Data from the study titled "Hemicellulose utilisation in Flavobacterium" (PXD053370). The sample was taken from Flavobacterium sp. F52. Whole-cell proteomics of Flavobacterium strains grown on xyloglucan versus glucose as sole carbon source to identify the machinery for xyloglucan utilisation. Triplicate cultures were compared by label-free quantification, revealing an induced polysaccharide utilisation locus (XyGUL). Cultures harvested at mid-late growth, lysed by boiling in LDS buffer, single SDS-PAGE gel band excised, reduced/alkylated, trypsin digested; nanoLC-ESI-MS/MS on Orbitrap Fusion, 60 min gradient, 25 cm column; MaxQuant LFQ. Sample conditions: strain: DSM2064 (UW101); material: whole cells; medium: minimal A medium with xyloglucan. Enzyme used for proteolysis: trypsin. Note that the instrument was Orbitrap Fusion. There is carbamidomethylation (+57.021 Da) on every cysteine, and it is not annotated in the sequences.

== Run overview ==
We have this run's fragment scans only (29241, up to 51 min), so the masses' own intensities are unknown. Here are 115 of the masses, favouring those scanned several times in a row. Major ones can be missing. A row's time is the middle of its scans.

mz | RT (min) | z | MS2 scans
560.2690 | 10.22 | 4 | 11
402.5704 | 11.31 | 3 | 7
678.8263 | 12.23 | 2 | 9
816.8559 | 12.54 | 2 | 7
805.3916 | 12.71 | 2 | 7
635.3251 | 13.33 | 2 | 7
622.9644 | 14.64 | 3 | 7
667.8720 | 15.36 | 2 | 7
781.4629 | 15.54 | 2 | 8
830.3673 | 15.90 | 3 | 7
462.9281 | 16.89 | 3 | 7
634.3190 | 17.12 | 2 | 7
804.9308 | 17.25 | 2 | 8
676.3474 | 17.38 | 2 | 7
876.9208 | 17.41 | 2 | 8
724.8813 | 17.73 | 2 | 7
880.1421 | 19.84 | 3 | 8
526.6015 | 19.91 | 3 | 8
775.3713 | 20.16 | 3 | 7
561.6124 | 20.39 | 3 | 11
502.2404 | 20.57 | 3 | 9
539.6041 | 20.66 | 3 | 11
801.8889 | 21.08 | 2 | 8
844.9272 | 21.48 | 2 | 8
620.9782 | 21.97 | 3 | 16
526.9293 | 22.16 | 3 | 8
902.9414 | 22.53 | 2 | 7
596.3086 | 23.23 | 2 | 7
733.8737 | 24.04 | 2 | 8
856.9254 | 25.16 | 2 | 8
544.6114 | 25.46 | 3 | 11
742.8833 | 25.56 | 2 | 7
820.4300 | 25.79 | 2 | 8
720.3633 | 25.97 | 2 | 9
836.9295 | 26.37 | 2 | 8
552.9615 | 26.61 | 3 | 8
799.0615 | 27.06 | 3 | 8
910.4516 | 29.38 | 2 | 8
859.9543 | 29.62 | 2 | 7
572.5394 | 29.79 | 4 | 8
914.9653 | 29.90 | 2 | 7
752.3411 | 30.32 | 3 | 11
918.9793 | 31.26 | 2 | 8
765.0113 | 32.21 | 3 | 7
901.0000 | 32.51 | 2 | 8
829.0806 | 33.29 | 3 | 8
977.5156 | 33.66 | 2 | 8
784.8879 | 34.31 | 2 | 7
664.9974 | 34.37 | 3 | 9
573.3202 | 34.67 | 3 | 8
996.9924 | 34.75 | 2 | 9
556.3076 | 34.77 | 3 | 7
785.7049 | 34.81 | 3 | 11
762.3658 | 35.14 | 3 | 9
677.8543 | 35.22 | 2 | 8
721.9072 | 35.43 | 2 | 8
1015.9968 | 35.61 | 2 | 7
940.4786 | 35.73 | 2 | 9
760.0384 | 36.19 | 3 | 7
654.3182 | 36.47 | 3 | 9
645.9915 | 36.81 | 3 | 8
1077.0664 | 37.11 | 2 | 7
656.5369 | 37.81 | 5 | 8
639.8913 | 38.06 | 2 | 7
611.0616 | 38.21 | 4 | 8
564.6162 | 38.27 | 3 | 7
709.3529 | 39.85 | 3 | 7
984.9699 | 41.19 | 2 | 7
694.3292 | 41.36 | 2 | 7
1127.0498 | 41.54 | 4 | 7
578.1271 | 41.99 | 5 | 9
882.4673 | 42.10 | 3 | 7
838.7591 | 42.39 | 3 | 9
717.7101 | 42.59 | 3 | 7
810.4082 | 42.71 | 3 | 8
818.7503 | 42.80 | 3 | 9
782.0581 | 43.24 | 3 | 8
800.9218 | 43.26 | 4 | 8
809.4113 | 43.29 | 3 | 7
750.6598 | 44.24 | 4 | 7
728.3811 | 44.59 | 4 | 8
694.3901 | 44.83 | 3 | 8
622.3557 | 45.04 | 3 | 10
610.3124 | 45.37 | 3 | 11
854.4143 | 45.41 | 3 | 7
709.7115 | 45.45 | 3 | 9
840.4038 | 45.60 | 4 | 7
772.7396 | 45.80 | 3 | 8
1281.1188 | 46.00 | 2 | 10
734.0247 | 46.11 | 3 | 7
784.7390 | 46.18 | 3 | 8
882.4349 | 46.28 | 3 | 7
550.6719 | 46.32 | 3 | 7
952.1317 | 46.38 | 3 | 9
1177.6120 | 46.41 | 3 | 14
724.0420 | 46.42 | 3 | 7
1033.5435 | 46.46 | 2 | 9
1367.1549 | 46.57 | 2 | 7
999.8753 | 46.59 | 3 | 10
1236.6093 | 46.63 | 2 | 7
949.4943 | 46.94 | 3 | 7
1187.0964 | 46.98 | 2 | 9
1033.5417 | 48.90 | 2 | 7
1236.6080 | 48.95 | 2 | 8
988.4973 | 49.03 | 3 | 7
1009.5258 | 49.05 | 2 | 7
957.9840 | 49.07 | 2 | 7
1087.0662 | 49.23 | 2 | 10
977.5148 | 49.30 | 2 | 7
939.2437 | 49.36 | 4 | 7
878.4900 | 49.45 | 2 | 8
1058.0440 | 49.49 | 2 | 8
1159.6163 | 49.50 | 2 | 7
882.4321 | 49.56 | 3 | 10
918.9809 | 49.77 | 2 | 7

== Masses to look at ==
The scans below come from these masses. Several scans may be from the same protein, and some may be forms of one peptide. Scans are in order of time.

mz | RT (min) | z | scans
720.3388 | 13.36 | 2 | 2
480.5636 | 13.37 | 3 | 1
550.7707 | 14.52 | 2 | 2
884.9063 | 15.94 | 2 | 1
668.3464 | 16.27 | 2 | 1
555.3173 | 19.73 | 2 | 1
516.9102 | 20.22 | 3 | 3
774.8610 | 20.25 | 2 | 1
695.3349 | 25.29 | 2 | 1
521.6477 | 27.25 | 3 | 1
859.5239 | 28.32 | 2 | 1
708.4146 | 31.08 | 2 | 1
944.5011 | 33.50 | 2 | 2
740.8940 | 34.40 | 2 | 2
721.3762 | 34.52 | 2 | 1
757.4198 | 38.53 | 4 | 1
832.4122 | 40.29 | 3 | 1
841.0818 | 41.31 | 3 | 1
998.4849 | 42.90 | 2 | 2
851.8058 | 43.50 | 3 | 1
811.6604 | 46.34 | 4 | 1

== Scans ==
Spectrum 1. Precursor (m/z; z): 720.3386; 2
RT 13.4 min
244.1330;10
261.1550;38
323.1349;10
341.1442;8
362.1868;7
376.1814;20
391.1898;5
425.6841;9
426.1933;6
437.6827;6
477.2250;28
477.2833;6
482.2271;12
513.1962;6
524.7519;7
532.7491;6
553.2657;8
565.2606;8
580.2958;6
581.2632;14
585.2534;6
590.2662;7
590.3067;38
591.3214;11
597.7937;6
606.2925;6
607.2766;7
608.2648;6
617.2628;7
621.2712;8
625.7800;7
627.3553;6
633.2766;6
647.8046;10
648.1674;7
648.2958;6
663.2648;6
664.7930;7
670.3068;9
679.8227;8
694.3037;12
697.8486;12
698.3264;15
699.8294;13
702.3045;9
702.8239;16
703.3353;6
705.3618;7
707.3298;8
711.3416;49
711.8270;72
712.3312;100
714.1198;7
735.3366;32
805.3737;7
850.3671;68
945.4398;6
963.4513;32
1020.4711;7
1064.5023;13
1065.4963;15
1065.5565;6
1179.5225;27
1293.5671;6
Peak labels:
261.1550,y2
376.1814,y3
477.2250,y4
590.3067,y5
607.2766,b5
735.3366,b6
850.3671,b7
425.6841,b7^2
963.4513,b8
482.2271,b8^2
1064.5023,b9
532.7491,b9^2
1179.5225,b10
590.2662,b10^2
1293.5671,b11
244.1330,y2-17
945.4398,b8-18
581.2632,b10-18^2
711.3416,p-18^2
711.8270,p-17^2
712.3312,p-17^2 iso1
1065.4963,b9 iso1
Proposed peptides: {"TGYREQDLTDNK": "99%"}
Source protein: Outer membrane receptor proteins, mostly Fe transport (BB050_01758, A0AAC9D1C6, Flavobacterium anhuiense)

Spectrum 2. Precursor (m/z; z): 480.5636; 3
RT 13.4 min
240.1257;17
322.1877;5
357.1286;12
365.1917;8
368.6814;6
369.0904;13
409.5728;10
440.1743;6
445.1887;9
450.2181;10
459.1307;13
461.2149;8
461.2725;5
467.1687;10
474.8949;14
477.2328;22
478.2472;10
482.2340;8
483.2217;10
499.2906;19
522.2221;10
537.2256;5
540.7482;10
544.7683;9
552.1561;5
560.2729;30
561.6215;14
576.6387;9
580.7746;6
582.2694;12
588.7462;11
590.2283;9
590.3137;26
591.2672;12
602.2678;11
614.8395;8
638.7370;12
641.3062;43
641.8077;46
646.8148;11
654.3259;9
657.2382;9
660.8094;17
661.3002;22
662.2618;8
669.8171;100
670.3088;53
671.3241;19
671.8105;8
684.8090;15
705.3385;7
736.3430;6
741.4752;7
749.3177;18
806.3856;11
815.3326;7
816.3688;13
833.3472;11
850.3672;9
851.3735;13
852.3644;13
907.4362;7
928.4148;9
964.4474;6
Same neutral mass as scan 1, in a different charge state and at about the same time. Shared peaks include scan 1's b7, b8^2, y4 and y5.
Peak labels:
477.2328,y4
590.3137,y5
705.3385,y6
641.3062,y10^2
669.8171,y11^2
478.2472,b4
850.3672,b7
482.2340,b8^2
816.3688,y7-17
660.8094,y11-18^2
661.3002,y11-17^2
461.2149,b4-17
833.3472,b7-17
445.1887,internal DLTD
641.8077,y10^2 iso1
Proposed peptides: {"TGYREQDLTDNK": "99%"}
Source protein: Outer membrane receptor proteins, mostly Fe transport (BB050_01758, A0AAC9D1C6, Flavobacterium anhuiense)

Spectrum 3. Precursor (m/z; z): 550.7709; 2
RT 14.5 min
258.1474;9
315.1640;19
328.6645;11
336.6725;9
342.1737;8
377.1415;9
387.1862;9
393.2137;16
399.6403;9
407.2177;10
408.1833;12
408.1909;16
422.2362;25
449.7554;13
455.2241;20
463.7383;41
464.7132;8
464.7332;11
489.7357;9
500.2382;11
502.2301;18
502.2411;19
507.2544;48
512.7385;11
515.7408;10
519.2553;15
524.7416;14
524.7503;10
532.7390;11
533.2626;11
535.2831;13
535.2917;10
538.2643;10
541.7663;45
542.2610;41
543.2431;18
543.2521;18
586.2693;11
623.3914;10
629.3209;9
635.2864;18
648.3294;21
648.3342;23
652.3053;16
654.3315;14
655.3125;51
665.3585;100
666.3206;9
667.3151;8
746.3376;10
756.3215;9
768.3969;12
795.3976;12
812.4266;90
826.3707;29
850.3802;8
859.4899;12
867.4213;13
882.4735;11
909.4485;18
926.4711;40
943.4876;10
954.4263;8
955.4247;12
Peak labels:
422.2362,y3
665.3585,y5
812.4266,y6
926.4711,y7
463.7383,y7^2
507.2544,y8^2
826.3707,b7
954.4263,b8
648.3342,y5-17
795.3976,y6-17
909.4485,y7-17
455.2241,y7-17^2
541.7663,p-18^2
542.2610,p-17^2
377.1415,internal NFD
519.2553,internal DKFQ
538.2643,internal FDKF
Proposed peptides: {"SSNFDKFQK": "99%"}
Source protein: Cell division protein FtsX (ftsX, A0AAC9CZY6, Flavobacterium anhuiense)

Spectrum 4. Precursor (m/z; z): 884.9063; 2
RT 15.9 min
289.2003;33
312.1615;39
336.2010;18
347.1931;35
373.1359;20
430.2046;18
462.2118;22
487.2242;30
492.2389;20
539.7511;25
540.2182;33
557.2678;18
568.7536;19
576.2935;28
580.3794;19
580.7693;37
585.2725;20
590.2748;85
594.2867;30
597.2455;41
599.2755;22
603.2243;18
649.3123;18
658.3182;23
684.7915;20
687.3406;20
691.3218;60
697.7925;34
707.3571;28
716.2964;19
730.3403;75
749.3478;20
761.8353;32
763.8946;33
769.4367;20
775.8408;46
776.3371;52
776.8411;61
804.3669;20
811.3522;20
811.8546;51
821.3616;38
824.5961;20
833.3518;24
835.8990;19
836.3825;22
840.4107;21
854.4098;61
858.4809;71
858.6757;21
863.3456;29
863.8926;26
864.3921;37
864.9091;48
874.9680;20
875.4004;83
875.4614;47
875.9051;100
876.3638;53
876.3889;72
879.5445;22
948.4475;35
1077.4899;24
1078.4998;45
Peak labels:
347.1931,y3
462.2118,y4
590.2748,y5
691.3218,y6
492.2389,b4
730.3403,b6
948.4475,b8
1077.4899,b9
775.8408,b13^2
811.3522,b14^2
430.2046,b7-18^2
580.7693,b10-18^2
875.4004,p-18^2
373.1359,internal QDE
776.3371,b13^2 iso1
776.8411,b13^2 iso2
811.8546,b14^2 iso1
875.9051,p-18^2 iso1
1078.4998,b9 iso1
Proposed peptides: {"RFMGHTFAETQDEAK at M+1": "85%"}

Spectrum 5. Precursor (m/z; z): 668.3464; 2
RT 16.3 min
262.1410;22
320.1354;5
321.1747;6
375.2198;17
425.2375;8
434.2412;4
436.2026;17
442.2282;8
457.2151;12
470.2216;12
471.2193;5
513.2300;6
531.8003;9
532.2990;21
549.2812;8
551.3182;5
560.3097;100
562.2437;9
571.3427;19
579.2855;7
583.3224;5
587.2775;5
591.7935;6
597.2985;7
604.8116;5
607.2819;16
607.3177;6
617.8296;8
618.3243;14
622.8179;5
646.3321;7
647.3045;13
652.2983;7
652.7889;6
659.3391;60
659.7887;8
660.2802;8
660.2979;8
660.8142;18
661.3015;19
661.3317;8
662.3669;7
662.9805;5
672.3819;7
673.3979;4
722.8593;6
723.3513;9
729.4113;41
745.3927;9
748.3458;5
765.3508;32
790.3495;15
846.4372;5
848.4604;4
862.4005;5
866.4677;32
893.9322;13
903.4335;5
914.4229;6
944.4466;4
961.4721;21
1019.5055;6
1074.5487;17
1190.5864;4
Peak labels:
262.1410,y2
375.2198,y3
571.3427,y5
672.3819,y6
729.4113,y7
866.4677,y8
531.8003,y10^2
560.3097,y11^2
617.8296,y12^2
470.2216,b5
607.2819,b6
765.3508,b8
862.4005,b9
961.4721,b10
1074.5487,b11
848.4604,y8-18
442.2282,a5
579.2855,a6
659.3391,p-18^2
425.2375,internal PVID
Proposed peptides: {"TDGPVHGTPVIDK": "99%"}

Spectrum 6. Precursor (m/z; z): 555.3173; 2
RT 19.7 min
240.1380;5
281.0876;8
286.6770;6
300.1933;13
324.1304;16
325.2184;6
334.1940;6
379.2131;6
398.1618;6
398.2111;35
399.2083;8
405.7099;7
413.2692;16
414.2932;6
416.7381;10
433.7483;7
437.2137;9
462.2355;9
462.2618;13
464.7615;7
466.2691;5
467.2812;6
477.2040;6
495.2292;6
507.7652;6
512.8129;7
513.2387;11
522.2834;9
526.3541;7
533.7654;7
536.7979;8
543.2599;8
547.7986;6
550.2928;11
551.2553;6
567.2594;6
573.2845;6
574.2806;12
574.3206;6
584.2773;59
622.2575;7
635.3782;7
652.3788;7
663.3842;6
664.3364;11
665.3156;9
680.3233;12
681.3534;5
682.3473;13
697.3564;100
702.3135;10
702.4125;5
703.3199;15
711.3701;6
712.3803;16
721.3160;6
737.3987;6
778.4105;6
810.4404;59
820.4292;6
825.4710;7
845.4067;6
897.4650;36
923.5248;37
Peak labels:
398.2111,y3
513.2387,y4
584.2773,y5
697.3564,y6
810.4404,y7
923.5248,y8
462.2618,y8^2
300.1933,b3
413.2692,b4
526.3541,b5
495.2292,y4-18
680.3233,y6-17
324.1304,internal ADH
437.2137,internal LADH
Proposed peptides: {"SVILLADHNK": "99%"}
Source protein: Putative transcriptional regulator (NU08_3205, A0A444VW69, Flavobacterium anhuiense)

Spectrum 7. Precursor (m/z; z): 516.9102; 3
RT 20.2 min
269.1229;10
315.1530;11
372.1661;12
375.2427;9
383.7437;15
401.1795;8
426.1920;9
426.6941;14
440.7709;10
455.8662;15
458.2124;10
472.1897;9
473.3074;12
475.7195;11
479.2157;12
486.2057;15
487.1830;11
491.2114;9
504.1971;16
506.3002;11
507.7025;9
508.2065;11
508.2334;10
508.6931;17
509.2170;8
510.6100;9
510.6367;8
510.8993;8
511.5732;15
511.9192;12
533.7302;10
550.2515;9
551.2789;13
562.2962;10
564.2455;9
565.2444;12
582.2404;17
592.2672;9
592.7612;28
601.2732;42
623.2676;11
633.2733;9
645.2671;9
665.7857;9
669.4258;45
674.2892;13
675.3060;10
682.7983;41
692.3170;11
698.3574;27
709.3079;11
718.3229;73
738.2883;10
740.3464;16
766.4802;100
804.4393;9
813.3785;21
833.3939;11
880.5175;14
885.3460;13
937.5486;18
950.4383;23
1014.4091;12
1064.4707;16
Peak labels:
551.2789,y4
698.3574,y5
813.3785,y6
950.4383,y7
475.7195,y7^2
1064.4707,y8
601.2732,y9^2
682.7983,y10^2
718.3229,y11^2
479.2157,y11^3
426.1920,b7^2
564.2455,b9^2
592.2672,y9-18^2
592.7612,y9-17^2
674.2892,y10-17^2
709.3079,y11-18^2
491.2114,b8-17^2
510.8993,p-18^3
372.1661,internal AYH
486.2057,internal AYHN
504.1971,internal HNHD
Proposed peptides: {"LAYHNHDFEFQK": "99%"}

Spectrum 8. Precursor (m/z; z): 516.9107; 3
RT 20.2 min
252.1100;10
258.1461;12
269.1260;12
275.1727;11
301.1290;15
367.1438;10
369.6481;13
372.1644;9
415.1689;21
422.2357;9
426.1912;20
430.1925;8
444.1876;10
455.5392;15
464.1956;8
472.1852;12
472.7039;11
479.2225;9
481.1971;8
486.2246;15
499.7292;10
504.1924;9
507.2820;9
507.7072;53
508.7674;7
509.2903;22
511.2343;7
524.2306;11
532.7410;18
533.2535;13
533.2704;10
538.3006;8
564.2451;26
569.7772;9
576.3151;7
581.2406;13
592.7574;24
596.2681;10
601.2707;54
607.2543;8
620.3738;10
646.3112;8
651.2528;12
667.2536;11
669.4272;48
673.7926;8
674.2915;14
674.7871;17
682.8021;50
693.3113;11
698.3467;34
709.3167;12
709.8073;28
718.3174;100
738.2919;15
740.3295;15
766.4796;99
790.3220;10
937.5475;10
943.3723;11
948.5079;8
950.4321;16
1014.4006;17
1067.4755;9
Same precursor as scan 7 and at about the same time. Shared peaks include that scan's b7^2, b9^2, y5, y7, y9^2, y10^2 and y11^2.
Peak labels:
275.1727,y2
422.2357,y3
698.3467,y5
950.4321,y7
532.7410,y8^2
601.2707,y9^2
682.8021,y10^2
455.5392,y10^3
718.3174,y11^2
426.1912,b7^2
499.7292,b8^2
564.2451,b9^2
258.1461,y2-17
533.2704,y4-18
524.2306,y8-17^2
592.7574,y9-17^2
673.7926,y10-18^2
674.2915,y10-17^2
709.3167,y11-18^2
709.8073,y11-17^2
511.2343,p-17^3
252.1100,internal HN
301.1290,internal YH
372.1644,internal AYH
415.1689,internal YHN
504.1924,internal HNHD
674.7871,y10-17^2 iso1
Proposed peptides: {"LAYHNHDFEFQK": "99%"}

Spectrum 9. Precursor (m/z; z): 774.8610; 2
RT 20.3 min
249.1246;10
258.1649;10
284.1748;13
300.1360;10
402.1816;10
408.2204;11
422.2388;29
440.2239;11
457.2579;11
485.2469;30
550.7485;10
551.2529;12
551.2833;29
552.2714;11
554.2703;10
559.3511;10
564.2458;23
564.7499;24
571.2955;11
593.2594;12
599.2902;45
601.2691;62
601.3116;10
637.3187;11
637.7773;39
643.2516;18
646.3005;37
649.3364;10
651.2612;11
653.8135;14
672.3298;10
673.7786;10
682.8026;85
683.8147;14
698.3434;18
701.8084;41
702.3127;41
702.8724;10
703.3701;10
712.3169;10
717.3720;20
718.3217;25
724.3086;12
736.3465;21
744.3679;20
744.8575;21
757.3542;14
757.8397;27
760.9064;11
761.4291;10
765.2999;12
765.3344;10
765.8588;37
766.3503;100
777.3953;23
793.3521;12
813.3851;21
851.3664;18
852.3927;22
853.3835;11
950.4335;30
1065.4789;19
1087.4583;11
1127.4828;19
Same neutral mass as scan 7, in a different charge state and at about the same time. The peaks in common include that scan's b9^2, y4, y5, y6, y7, y9^2, y10^2 and y11^2.
Peak labels:
422.2388,y3
551.2833,y4
698.3434,y5
813.3851,y6
950.4335,y7
601.2691,y9^2
682.8026,y10^2
718.3217,y11^2
485.2469,b4
599.2902,b5
736.3465,b6
851.3664,b7
1127.4828,b9
564.2458,b9^2
637.7773,b10^2
701.8084,b11^2
571.2955,a5
765.8588,p-18^2
766.3503,p-17^2
564.7499,b9^2 iso1
702.3127,b11^2 iso1
Proposed peptides: {"LAYHNHDFEFQK": "99%"}

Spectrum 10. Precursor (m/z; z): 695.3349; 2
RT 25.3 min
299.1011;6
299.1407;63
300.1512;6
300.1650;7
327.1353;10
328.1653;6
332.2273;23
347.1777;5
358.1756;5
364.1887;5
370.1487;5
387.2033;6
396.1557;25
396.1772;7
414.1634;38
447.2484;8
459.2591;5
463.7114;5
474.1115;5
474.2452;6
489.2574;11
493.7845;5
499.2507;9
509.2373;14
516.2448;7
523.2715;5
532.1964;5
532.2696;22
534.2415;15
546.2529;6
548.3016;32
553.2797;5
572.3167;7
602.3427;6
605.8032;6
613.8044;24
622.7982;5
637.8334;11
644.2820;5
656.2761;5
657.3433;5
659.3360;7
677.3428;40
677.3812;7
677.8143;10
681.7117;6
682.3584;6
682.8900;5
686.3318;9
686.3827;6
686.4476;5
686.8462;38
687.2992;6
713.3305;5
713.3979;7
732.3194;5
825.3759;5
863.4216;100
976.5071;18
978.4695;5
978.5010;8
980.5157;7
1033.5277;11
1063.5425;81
Peak labels:
332.2273,y3
447.2484,y4
548.3016,y5
677.3428,y6
863.4216,y7
976.5071,y8
1063.5425,y9
532.2696,y9^2
613.8044,y10^2
327.1353,b2
414.1634,b3
713.3305,b5
659.3360,y6-18
523.2715,y9-18^2
396.1557,b3-18
509.2373,b4-18
299.1407,a2
686.3318,p-18^2
387.2033,internal SIW
516.2448,internal SIWE
Proposed peptides: {"YYSIWETDKGK": "99%"}

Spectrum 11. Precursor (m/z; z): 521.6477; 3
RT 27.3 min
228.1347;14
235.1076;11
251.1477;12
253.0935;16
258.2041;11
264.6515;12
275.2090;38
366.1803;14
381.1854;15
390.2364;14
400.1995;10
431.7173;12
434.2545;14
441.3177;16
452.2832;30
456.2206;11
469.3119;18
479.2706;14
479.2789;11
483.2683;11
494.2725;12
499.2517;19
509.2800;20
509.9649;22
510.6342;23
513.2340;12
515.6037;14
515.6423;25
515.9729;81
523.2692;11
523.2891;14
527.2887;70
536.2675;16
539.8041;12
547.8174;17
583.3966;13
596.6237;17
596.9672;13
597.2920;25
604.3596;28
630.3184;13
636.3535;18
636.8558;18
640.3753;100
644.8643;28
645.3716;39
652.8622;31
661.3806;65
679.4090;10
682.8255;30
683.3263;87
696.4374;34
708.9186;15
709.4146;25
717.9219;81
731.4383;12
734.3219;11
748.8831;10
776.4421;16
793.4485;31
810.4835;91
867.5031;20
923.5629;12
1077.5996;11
Peak labels:
275.2090,y2
390.2364,y3
527.2887,y4
640.3753,y5
867.5031,y7
434.2545,y7^2
547.8174,y9^2
604.3596,y10^2
661.3806,y11^2
717.9219,y12^2
469.3119,b4
696.4374,b6
810.4835,b7
923.5629,b8
644.8643,b11^2
708.9186,b12^2
509.2800,y4-18
1077.5996,y9-17
652.8622,y11-17^2
709.4146,y12-17^2
452.2832,b4-17
679.4090,b6-17
793.4485,b7-17
636.3535,b11-17^2
441.3177,a4
515.6423,p-18^3
515.9729,p-17^3
228.1347,internal LN
251.1477,internal LH
253.0935,internal HD
381.1854,internal HDK
494.2725,internal LHDK
636.8558,b11-17^2 iso1
645.3716,b11^2 iso1
Proposed peptides: {"KLNLLNNILHDKK": "99%"}

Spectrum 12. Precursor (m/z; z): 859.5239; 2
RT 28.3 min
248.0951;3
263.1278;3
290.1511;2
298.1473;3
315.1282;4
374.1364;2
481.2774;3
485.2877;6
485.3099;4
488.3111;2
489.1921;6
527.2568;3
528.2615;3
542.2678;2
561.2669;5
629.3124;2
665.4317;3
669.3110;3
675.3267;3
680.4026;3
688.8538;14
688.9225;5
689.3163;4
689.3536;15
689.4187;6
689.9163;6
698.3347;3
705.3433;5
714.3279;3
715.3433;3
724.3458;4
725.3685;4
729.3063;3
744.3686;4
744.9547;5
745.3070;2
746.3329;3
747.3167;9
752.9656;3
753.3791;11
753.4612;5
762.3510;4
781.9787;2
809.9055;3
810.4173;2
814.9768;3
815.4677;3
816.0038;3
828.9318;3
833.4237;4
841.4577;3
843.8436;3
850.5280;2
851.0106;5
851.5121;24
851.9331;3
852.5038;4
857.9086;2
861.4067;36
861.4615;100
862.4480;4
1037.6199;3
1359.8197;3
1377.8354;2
Peak labels:
485.2877,y4
841.4577,y7
688.9225,y12^2
752.9656,y13^2
665.4317,b6
680.4026,y12-17^2
851.0106,p-17^2
689.4187,y12^2 iso1
689.9163,y12^2 iso2
Proposed peptides: {"VNKPIILVLNEGRPR": "90%"}

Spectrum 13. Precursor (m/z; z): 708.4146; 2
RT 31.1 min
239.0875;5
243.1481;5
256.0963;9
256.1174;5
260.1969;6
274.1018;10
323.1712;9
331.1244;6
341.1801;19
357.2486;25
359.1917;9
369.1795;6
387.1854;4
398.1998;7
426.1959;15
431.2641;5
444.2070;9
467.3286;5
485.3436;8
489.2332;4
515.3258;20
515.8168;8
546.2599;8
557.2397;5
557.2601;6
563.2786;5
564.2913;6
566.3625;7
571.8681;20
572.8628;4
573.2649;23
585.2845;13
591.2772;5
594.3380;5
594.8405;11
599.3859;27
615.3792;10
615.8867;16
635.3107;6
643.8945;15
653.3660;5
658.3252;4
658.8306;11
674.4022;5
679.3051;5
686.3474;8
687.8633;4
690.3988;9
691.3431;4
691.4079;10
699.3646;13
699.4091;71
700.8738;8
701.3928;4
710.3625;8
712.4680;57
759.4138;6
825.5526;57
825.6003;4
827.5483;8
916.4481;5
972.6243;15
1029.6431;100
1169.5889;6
Peak labels:
260.1969,y2
357.2486,y3
485.3436,y4
599.3859,y5
712.4680,y6
825.5526,y7
972.6243,y8
1029.6431,y9
515.3258,y9^2
571.8681,y10^2
615.3792,y11^2
643.8945,y12^2
274.1018,b3
387.1854,b4
444.2070,b5
591.2772,b6
256.0963,b3-18
369.1795,b4-18
426.1959,b5-18
573.2649,b6-18
686.3474,b7-18
359.1917,a4
563.2786,a6
699.4091,p-18^2
431.2641,internal IGFI
Proposed peptides: {"EGSIGFIINKPLK": "99%"}
Source protein: Putative transcriptional regulator (NU08_3205, A0A444VW69, Flavobacterium anhuiense)

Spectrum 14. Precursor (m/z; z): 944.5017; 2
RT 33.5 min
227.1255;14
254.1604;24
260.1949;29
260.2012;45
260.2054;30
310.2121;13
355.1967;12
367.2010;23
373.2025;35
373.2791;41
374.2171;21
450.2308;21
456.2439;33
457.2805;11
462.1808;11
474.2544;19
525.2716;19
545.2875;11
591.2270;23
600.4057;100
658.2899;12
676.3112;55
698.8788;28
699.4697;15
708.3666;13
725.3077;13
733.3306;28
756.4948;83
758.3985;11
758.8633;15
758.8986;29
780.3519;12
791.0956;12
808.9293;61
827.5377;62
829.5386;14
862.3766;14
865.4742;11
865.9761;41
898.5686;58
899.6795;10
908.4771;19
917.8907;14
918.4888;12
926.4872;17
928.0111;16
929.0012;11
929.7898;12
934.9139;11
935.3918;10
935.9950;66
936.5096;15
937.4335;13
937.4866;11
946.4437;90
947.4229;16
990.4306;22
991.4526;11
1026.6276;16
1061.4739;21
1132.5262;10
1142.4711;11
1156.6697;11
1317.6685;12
Peak labels:
260.1949,y2
373.2791,y3
600.4057,y5
699.4697,y6
756.4948,y7
827.5377,y8
898.5686,y9
1026.6276,y10
758.3985,y15^2
808.9293,y16^2
865.4742,y17^2
373.2025,b4
474.2544,b5
676.3112,b7
733.3306,b8
862.3766,b9
990.4306,b10
1061.4739,b11
1132.5262,b12
698.8788,y14-18^2
355.1967,b4-18
456.2439,b5-18
935.9950,p-17^2
Proposed peptides: {"GTITTSDGEQAAGVNIILK": "99%"}

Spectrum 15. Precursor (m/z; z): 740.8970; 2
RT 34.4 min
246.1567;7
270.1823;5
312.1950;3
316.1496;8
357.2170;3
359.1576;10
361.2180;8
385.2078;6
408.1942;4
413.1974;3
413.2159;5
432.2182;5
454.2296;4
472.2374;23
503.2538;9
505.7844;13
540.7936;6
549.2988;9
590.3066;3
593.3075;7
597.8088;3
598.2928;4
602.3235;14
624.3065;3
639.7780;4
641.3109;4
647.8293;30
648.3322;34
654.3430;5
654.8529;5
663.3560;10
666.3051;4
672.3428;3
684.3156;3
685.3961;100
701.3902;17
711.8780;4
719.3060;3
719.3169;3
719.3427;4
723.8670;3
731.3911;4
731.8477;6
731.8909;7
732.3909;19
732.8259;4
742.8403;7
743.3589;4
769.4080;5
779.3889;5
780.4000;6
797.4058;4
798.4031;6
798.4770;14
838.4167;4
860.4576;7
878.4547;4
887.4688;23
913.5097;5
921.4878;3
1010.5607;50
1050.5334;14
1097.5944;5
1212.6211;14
Peak labels: no ion series assigned
Proposed peptides: unidentified
Several fragments fit a peptide of similar m/z: GKPFYWVVAADAR (2+), giving y2 246.1567, y4 432.2182, y5 503.2538, b5 593.3075, y6 602.3235, y7 701.3902, b6 779.3889, b7 878.4547, y8 887.4688, y9 1050.5334

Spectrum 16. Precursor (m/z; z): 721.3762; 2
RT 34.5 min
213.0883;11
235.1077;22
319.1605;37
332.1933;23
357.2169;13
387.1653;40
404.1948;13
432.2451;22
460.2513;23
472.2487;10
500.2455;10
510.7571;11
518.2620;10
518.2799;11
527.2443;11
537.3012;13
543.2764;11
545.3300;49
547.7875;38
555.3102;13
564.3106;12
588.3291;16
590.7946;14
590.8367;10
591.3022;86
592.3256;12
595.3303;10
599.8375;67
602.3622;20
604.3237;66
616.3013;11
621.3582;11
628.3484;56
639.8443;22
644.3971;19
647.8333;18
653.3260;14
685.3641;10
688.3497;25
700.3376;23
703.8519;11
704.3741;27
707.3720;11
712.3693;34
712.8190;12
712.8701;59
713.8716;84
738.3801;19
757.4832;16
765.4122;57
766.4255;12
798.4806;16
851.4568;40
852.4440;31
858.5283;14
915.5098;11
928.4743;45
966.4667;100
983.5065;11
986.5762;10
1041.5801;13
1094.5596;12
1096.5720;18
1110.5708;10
Peak labels:
332.1933,y3
460.2513,y4
704.3741,y6
966.4667,y8
1094.5596,y9
547.7875,y9^2
604.3237,y10^2
639.8443,y11^2
235.1077,b2
591.3022,b5
738.3801,b6
851.4568,b7
1110.5708,b9
595.3303,y10-18^2
712.3693,p-18^2
712.8701,p-17^2
Proposed peptides: {"YALKDFLMQQGK": "99%"}
Source protein: Outer membrane receptor proteins, mostly Fe transport (BB050_01758, A0AAC9D1C6, Flavobacterium anhuiense)

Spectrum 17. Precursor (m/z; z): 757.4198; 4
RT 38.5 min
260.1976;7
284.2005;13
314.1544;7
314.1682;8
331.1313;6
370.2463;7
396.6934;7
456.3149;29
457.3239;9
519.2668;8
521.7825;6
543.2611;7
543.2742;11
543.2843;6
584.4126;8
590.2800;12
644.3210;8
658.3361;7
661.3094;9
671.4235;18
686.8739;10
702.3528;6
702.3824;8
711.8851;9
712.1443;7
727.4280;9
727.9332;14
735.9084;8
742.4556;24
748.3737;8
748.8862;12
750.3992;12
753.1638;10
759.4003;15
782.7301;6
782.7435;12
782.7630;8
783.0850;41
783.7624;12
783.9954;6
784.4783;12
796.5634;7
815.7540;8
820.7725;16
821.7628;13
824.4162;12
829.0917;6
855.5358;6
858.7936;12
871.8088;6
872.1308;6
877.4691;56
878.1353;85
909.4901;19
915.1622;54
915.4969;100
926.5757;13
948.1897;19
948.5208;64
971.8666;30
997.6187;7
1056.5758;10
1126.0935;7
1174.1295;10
Peak labels:
260.1976,y2
456.3149,y4
584.4126,y5
796.5634,y7
727.4280,y13^2
1056.5758,y20^2
750.3992,y21^3
782.7630,y22^3
820.7725,y23^3
877.4691,y25^3
915.1622,y26^3
948.1897,y27^3
971.8666,y28^3
284.2005,b3
644.3210,b13-17^2
753.1638,p-17^4
727.9332,y13^2 iso1
915.4969,y26^3 iso1
948.5208,y27^3 iso1
Proposed peptides: {"IAVLGLNPHCGDGGVIGKEDDLVLKPVLK": "90%"}

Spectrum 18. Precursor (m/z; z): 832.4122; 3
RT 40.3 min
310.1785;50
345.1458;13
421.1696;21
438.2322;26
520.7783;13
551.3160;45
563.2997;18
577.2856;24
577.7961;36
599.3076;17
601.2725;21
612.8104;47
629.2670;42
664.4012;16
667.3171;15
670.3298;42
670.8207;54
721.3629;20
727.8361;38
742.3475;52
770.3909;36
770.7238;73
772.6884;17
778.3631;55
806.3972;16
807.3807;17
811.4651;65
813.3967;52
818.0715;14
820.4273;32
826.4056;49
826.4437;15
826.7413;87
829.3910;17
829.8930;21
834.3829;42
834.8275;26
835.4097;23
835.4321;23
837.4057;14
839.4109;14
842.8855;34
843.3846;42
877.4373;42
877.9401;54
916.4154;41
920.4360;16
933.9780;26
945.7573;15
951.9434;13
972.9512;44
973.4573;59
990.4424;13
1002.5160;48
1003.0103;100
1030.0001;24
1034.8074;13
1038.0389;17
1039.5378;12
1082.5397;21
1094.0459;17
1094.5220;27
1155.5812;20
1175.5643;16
Peak labels:
310.1785,y2
438.2322,y3
551.3160,y4
664.4012,y5
811.4651,y6
813.3967,y13^2
877.4373,y14^2
933.9780,y15^2
1002.5160,y16^2
1038.0389,y17^2
721.3629,y18^3
770.3909,y19^3
421.1696,b4
629.2670,b6
742.3475,b7
577.2856,b10^2
612.8104,b11^2
670.3298,b12^2
727.8361,b13^2
778.3631,b14^2
842.8855,b15^2
916.4154,b16^2
972.9512,b17^2
834.3829,b15-17^2
601.2725,a6
826.4056,p-18^3
826.7413,p-17^3
770.7238,y19^3 iso1
843.3846,b15^2 iso1
877.9401,y14^2 iso1
973.4573,b17^2 iso1
1003.0103,y16^2 iso1
Proposed peptides: {"ADFSAHIKPWADDTEFILQYK": "99%"}
Source protein: Outer membrane receptor proteins, mostly Fe transport (BB050_01758, A0AAC9D1C6, Flavobacterium anhuiense)

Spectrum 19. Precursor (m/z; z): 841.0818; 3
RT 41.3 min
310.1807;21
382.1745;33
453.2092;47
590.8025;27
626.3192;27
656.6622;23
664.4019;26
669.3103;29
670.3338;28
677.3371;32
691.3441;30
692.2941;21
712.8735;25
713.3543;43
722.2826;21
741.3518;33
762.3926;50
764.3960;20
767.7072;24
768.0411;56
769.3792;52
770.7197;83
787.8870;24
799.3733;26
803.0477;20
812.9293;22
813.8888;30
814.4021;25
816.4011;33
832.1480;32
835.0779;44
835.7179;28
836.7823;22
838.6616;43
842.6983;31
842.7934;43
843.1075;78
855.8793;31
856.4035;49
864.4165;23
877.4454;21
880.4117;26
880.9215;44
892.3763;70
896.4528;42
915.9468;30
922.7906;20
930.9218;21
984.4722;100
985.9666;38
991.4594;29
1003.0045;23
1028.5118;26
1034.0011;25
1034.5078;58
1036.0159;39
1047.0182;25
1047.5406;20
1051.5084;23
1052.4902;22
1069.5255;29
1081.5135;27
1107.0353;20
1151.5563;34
Peak labels: no ion series assigned
Proposed peptides: not identified

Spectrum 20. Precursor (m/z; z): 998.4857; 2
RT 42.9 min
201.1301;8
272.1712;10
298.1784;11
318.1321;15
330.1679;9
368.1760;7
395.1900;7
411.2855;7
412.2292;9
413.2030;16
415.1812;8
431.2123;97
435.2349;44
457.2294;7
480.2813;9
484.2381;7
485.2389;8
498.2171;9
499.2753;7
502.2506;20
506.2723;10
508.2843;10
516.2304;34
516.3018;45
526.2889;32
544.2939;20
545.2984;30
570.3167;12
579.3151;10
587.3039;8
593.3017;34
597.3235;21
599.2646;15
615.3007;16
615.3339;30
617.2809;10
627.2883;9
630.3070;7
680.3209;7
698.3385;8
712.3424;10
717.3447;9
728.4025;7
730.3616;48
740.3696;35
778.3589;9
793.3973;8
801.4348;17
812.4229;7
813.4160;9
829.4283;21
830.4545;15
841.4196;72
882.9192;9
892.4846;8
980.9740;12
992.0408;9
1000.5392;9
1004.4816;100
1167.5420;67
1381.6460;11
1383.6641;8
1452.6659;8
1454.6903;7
Peak labels:
272.1712,y2
435.2349,y3
506.2723,y4
593.3017,y5
740.3696,y6
841.4196,y7
1004.4816,y8
1167.5420,y9
1381.6460,y11
1452.6659,y12
431.2123,b4
544.2939,b5
615.3339,b6
730.3616,b7
829.4283,b8
298.1784,b3-18
413.2030,b4-18
526.2889,b5-18
597.3235,b6-18
712.3424,b7-18
516.3018,a5
801.4348,a8
330.1679,internal TDL
415.1812,internal DLAD
Proposed peptides: {"LTTDLADVYYTFSAYPR": "99%"}

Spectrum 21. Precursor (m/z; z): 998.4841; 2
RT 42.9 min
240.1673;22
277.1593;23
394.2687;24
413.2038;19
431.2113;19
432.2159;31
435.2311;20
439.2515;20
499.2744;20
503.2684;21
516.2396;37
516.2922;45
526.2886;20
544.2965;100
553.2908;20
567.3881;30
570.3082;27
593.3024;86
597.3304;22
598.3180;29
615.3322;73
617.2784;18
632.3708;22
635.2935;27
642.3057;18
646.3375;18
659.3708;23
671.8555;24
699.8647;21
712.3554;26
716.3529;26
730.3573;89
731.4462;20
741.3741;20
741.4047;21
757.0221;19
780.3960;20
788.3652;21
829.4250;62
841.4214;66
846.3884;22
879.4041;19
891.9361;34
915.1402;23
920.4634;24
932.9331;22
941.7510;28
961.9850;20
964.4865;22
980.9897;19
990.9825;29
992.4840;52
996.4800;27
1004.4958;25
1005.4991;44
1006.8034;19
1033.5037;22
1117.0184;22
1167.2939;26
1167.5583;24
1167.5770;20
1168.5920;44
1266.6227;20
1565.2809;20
The same precursor as scan 20 and at about the same time. Recurring here: that scan's b6, b7, b8, y3, y5, y7, y8 and y9.
Peak labels:
435.2311,y3
593.3024,y5
841.4214,y7
1004.4958,y8
1167.5583,y9
1266.6227,y10
431.2113,b4
544.2965,b5
615.3322,b6
730.3573,b7
829.4250,b8
992.4840,b9
932.9331,y16-18^2
413.2038,b4-18
526.2886,b5-18
597.3304,b6-18
712.3554,b7-18
Proposed peptides: {"LTTDLADVYYTFSAYPR": "99%"}

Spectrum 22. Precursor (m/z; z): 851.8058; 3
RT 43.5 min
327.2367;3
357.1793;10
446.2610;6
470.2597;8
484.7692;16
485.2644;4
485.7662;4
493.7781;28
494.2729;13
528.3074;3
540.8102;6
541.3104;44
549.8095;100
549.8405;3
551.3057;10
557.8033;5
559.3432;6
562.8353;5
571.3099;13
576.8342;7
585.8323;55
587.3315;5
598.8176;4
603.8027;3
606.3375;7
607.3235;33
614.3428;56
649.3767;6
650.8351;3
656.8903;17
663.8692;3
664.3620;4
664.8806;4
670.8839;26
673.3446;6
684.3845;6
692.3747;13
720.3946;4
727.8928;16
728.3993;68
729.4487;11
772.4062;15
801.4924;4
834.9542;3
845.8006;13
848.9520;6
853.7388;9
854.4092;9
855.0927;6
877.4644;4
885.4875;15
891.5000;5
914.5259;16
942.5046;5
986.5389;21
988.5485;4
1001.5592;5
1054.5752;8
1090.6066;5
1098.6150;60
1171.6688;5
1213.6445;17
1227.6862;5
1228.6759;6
Peak labels:
446.2610,y4
559.3432,y5
729.4487,y7
914.5259,y10
1001.5592,y11
1098.6150,y12
549.8095,y12^2
1213.6445,y13
607.3235,y13^2
663.8692,y14^2
692.3747,y15^2
727.8928,y16^2
834.9542,y18^2
891.5000,y19^2
673.3446,b6
772.4062,b7
885.4875,b8
986.5389,b9
493.7781,b9^2
585.8323,b11^2
1227.6862,b12
614.3428,b12^2
670.8839,b13^2
728.3993,b14^2
848.9520,b17^2
877.4644,b18^2
1054.5752,b22^2
540.8102,y12-18^2
484.7692,b9-18^2
485.2644,b9-17^2
541.3104,b10-18^2
576.8342,b11-18^2
845.8006,p-18^3
485.7662,b9-17^2 iso1
Proposed peptides: {"SANRPFVLTIAGLDPSGGAGILADIK": "99%"}

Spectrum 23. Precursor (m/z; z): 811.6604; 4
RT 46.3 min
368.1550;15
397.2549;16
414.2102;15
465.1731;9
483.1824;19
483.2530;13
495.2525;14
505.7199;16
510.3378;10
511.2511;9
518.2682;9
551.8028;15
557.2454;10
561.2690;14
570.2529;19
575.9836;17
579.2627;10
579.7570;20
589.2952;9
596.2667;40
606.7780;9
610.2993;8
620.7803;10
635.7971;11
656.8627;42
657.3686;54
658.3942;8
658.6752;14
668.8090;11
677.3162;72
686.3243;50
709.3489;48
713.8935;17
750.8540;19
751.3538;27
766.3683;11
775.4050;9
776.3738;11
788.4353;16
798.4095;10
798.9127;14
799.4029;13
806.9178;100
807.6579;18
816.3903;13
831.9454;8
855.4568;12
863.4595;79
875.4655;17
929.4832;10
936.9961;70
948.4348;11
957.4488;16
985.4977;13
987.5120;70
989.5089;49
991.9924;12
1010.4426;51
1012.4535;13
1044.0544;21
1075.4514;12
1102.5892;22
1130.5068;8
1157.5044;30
Peak labels:
397.2549,y3
510.3378,y4
788.4353,y6
875.4655,y7
989.5089,y8
495.2525,y8^2
1102.5892,y9
551.8028,y9^2
656.8627,y11^2
713.8935,y12^2
806.9178,y14^2
863.4595,y15^2
575.9836,y15^3
936.9961,y16^2
987.5120,y17^2
658.6752,y17^3
1044.0544,y18^2
368.1550,b3
483.1824,b4
596.2667,b5
709.3489,b6
766.3683,b7
1010.4426,b9
505.7199,b9^2
1157.5044,b10
579.2627,b10^2
635.7971,b11^2
686.3243,b12^2
816.3903,b14^2
798.4095,y14-17^2
465.1731,b4-18
570.2529,b10-18^2
677.3162,b12-18^2
750.8540,b13-18^2
957.4488,b17-18^2
657.3686,y11^2 iso1
751.3538,b13-18^2 iso1
798.9127,y14-17^2 iso1
Proposed peptides: {"EHTDIIGEDFLTFLGENPLLNSYDIHLK": "99%"}
Source protein: Cell division protein FtsX (ftsX, A0AAC9CZY6, Flavobacterium anhuiense)

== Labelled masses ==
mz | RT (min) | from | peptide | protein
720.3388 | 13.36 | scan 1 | TGYREQDLTDNK | Outer membrane receptor proteins, mostly Fe transport (A0AAC9D1C6)
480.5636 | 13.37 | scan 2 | TGYREQDLTDNK | Outer membrane receptor proteins, mostly Fe transport (A0AAC9D1C6)
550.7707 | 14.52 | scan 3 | SSNFDKFQK | ftsX
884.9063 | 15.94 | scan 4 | RFMGHTFAETQDEAK at M+1 | -
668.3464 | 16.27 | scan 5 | TDGPVHGTPVIDK | -
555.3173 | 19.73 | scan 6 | SVILLADHNK | Putative transcriptional regulator (A0A444VW69)
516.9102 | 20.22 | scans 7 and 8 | LAYHNHDFEFQK | -
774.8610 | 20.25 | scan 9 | LAYHNHDFEFQK | -
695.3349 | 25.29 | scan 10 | YYSIWETDKGK | -
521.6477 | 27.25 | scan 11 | KLNLLNNILHDKK | -
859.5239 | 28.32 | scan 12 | VNKPIILVLNEGRPR | -
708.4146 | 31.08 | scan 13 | EGSIGFIINKPLK | Putative transcriptional regulator (A0A444VW69)
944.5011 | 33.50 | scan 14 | GTITTSDGEQAAGVNIILK | -
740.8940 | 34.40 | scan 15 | unassigned | -
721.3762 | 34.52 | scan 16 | YALKDFLMQQGK | Outer membrane receptor proteins, mostly Fe transport (A0AAC9D1C6)
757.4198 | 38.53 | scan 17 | IAVLGLNPHCGDGGVIGKEDDLVLKPVLK | -
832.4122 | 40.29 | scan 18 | ADFSAHIKPWADDTEFILQYK | Outer membrane receptor proteins, mostly Fe transport (A0AAC9D1C6)
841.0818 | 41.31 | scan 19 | unassigned | -
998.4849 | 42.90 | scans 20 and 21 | LTTDLADVYYTFSAYPR | -
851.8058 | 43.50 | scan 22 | SANRPFVLTIAGLDPSGGAGILADIK | -
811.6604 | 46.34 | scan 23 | EHTDIIGEDFLTFLGENPLLNSYDIHLK | ftsX

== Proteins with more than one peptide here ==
- Scans 1, 2, 16 and 18: 3 peptides of Outer membrane receptor proteins, mostly Fe transport (BB050_01758, A0AAC9D1C6, Flavobacterium anhuiense). These scans cover residues 328-339, 345-365 and 379-390 of its 929 residues.
- Scans 3 and 23: 2 peptides of Cell division protein FtsX (ftsX, A0AAC9CZY6, Flavobacterium anhuiense). These scans cover residues 2-10 and 94-121 of its 291 residues.
- Scans 6 and 13: 2 peptides of Putative transcriptional regulator (NU08_3205, A0A444VW69, Flavobacterium anhuiense). These scans cover residues 27-49 of its 186 residues.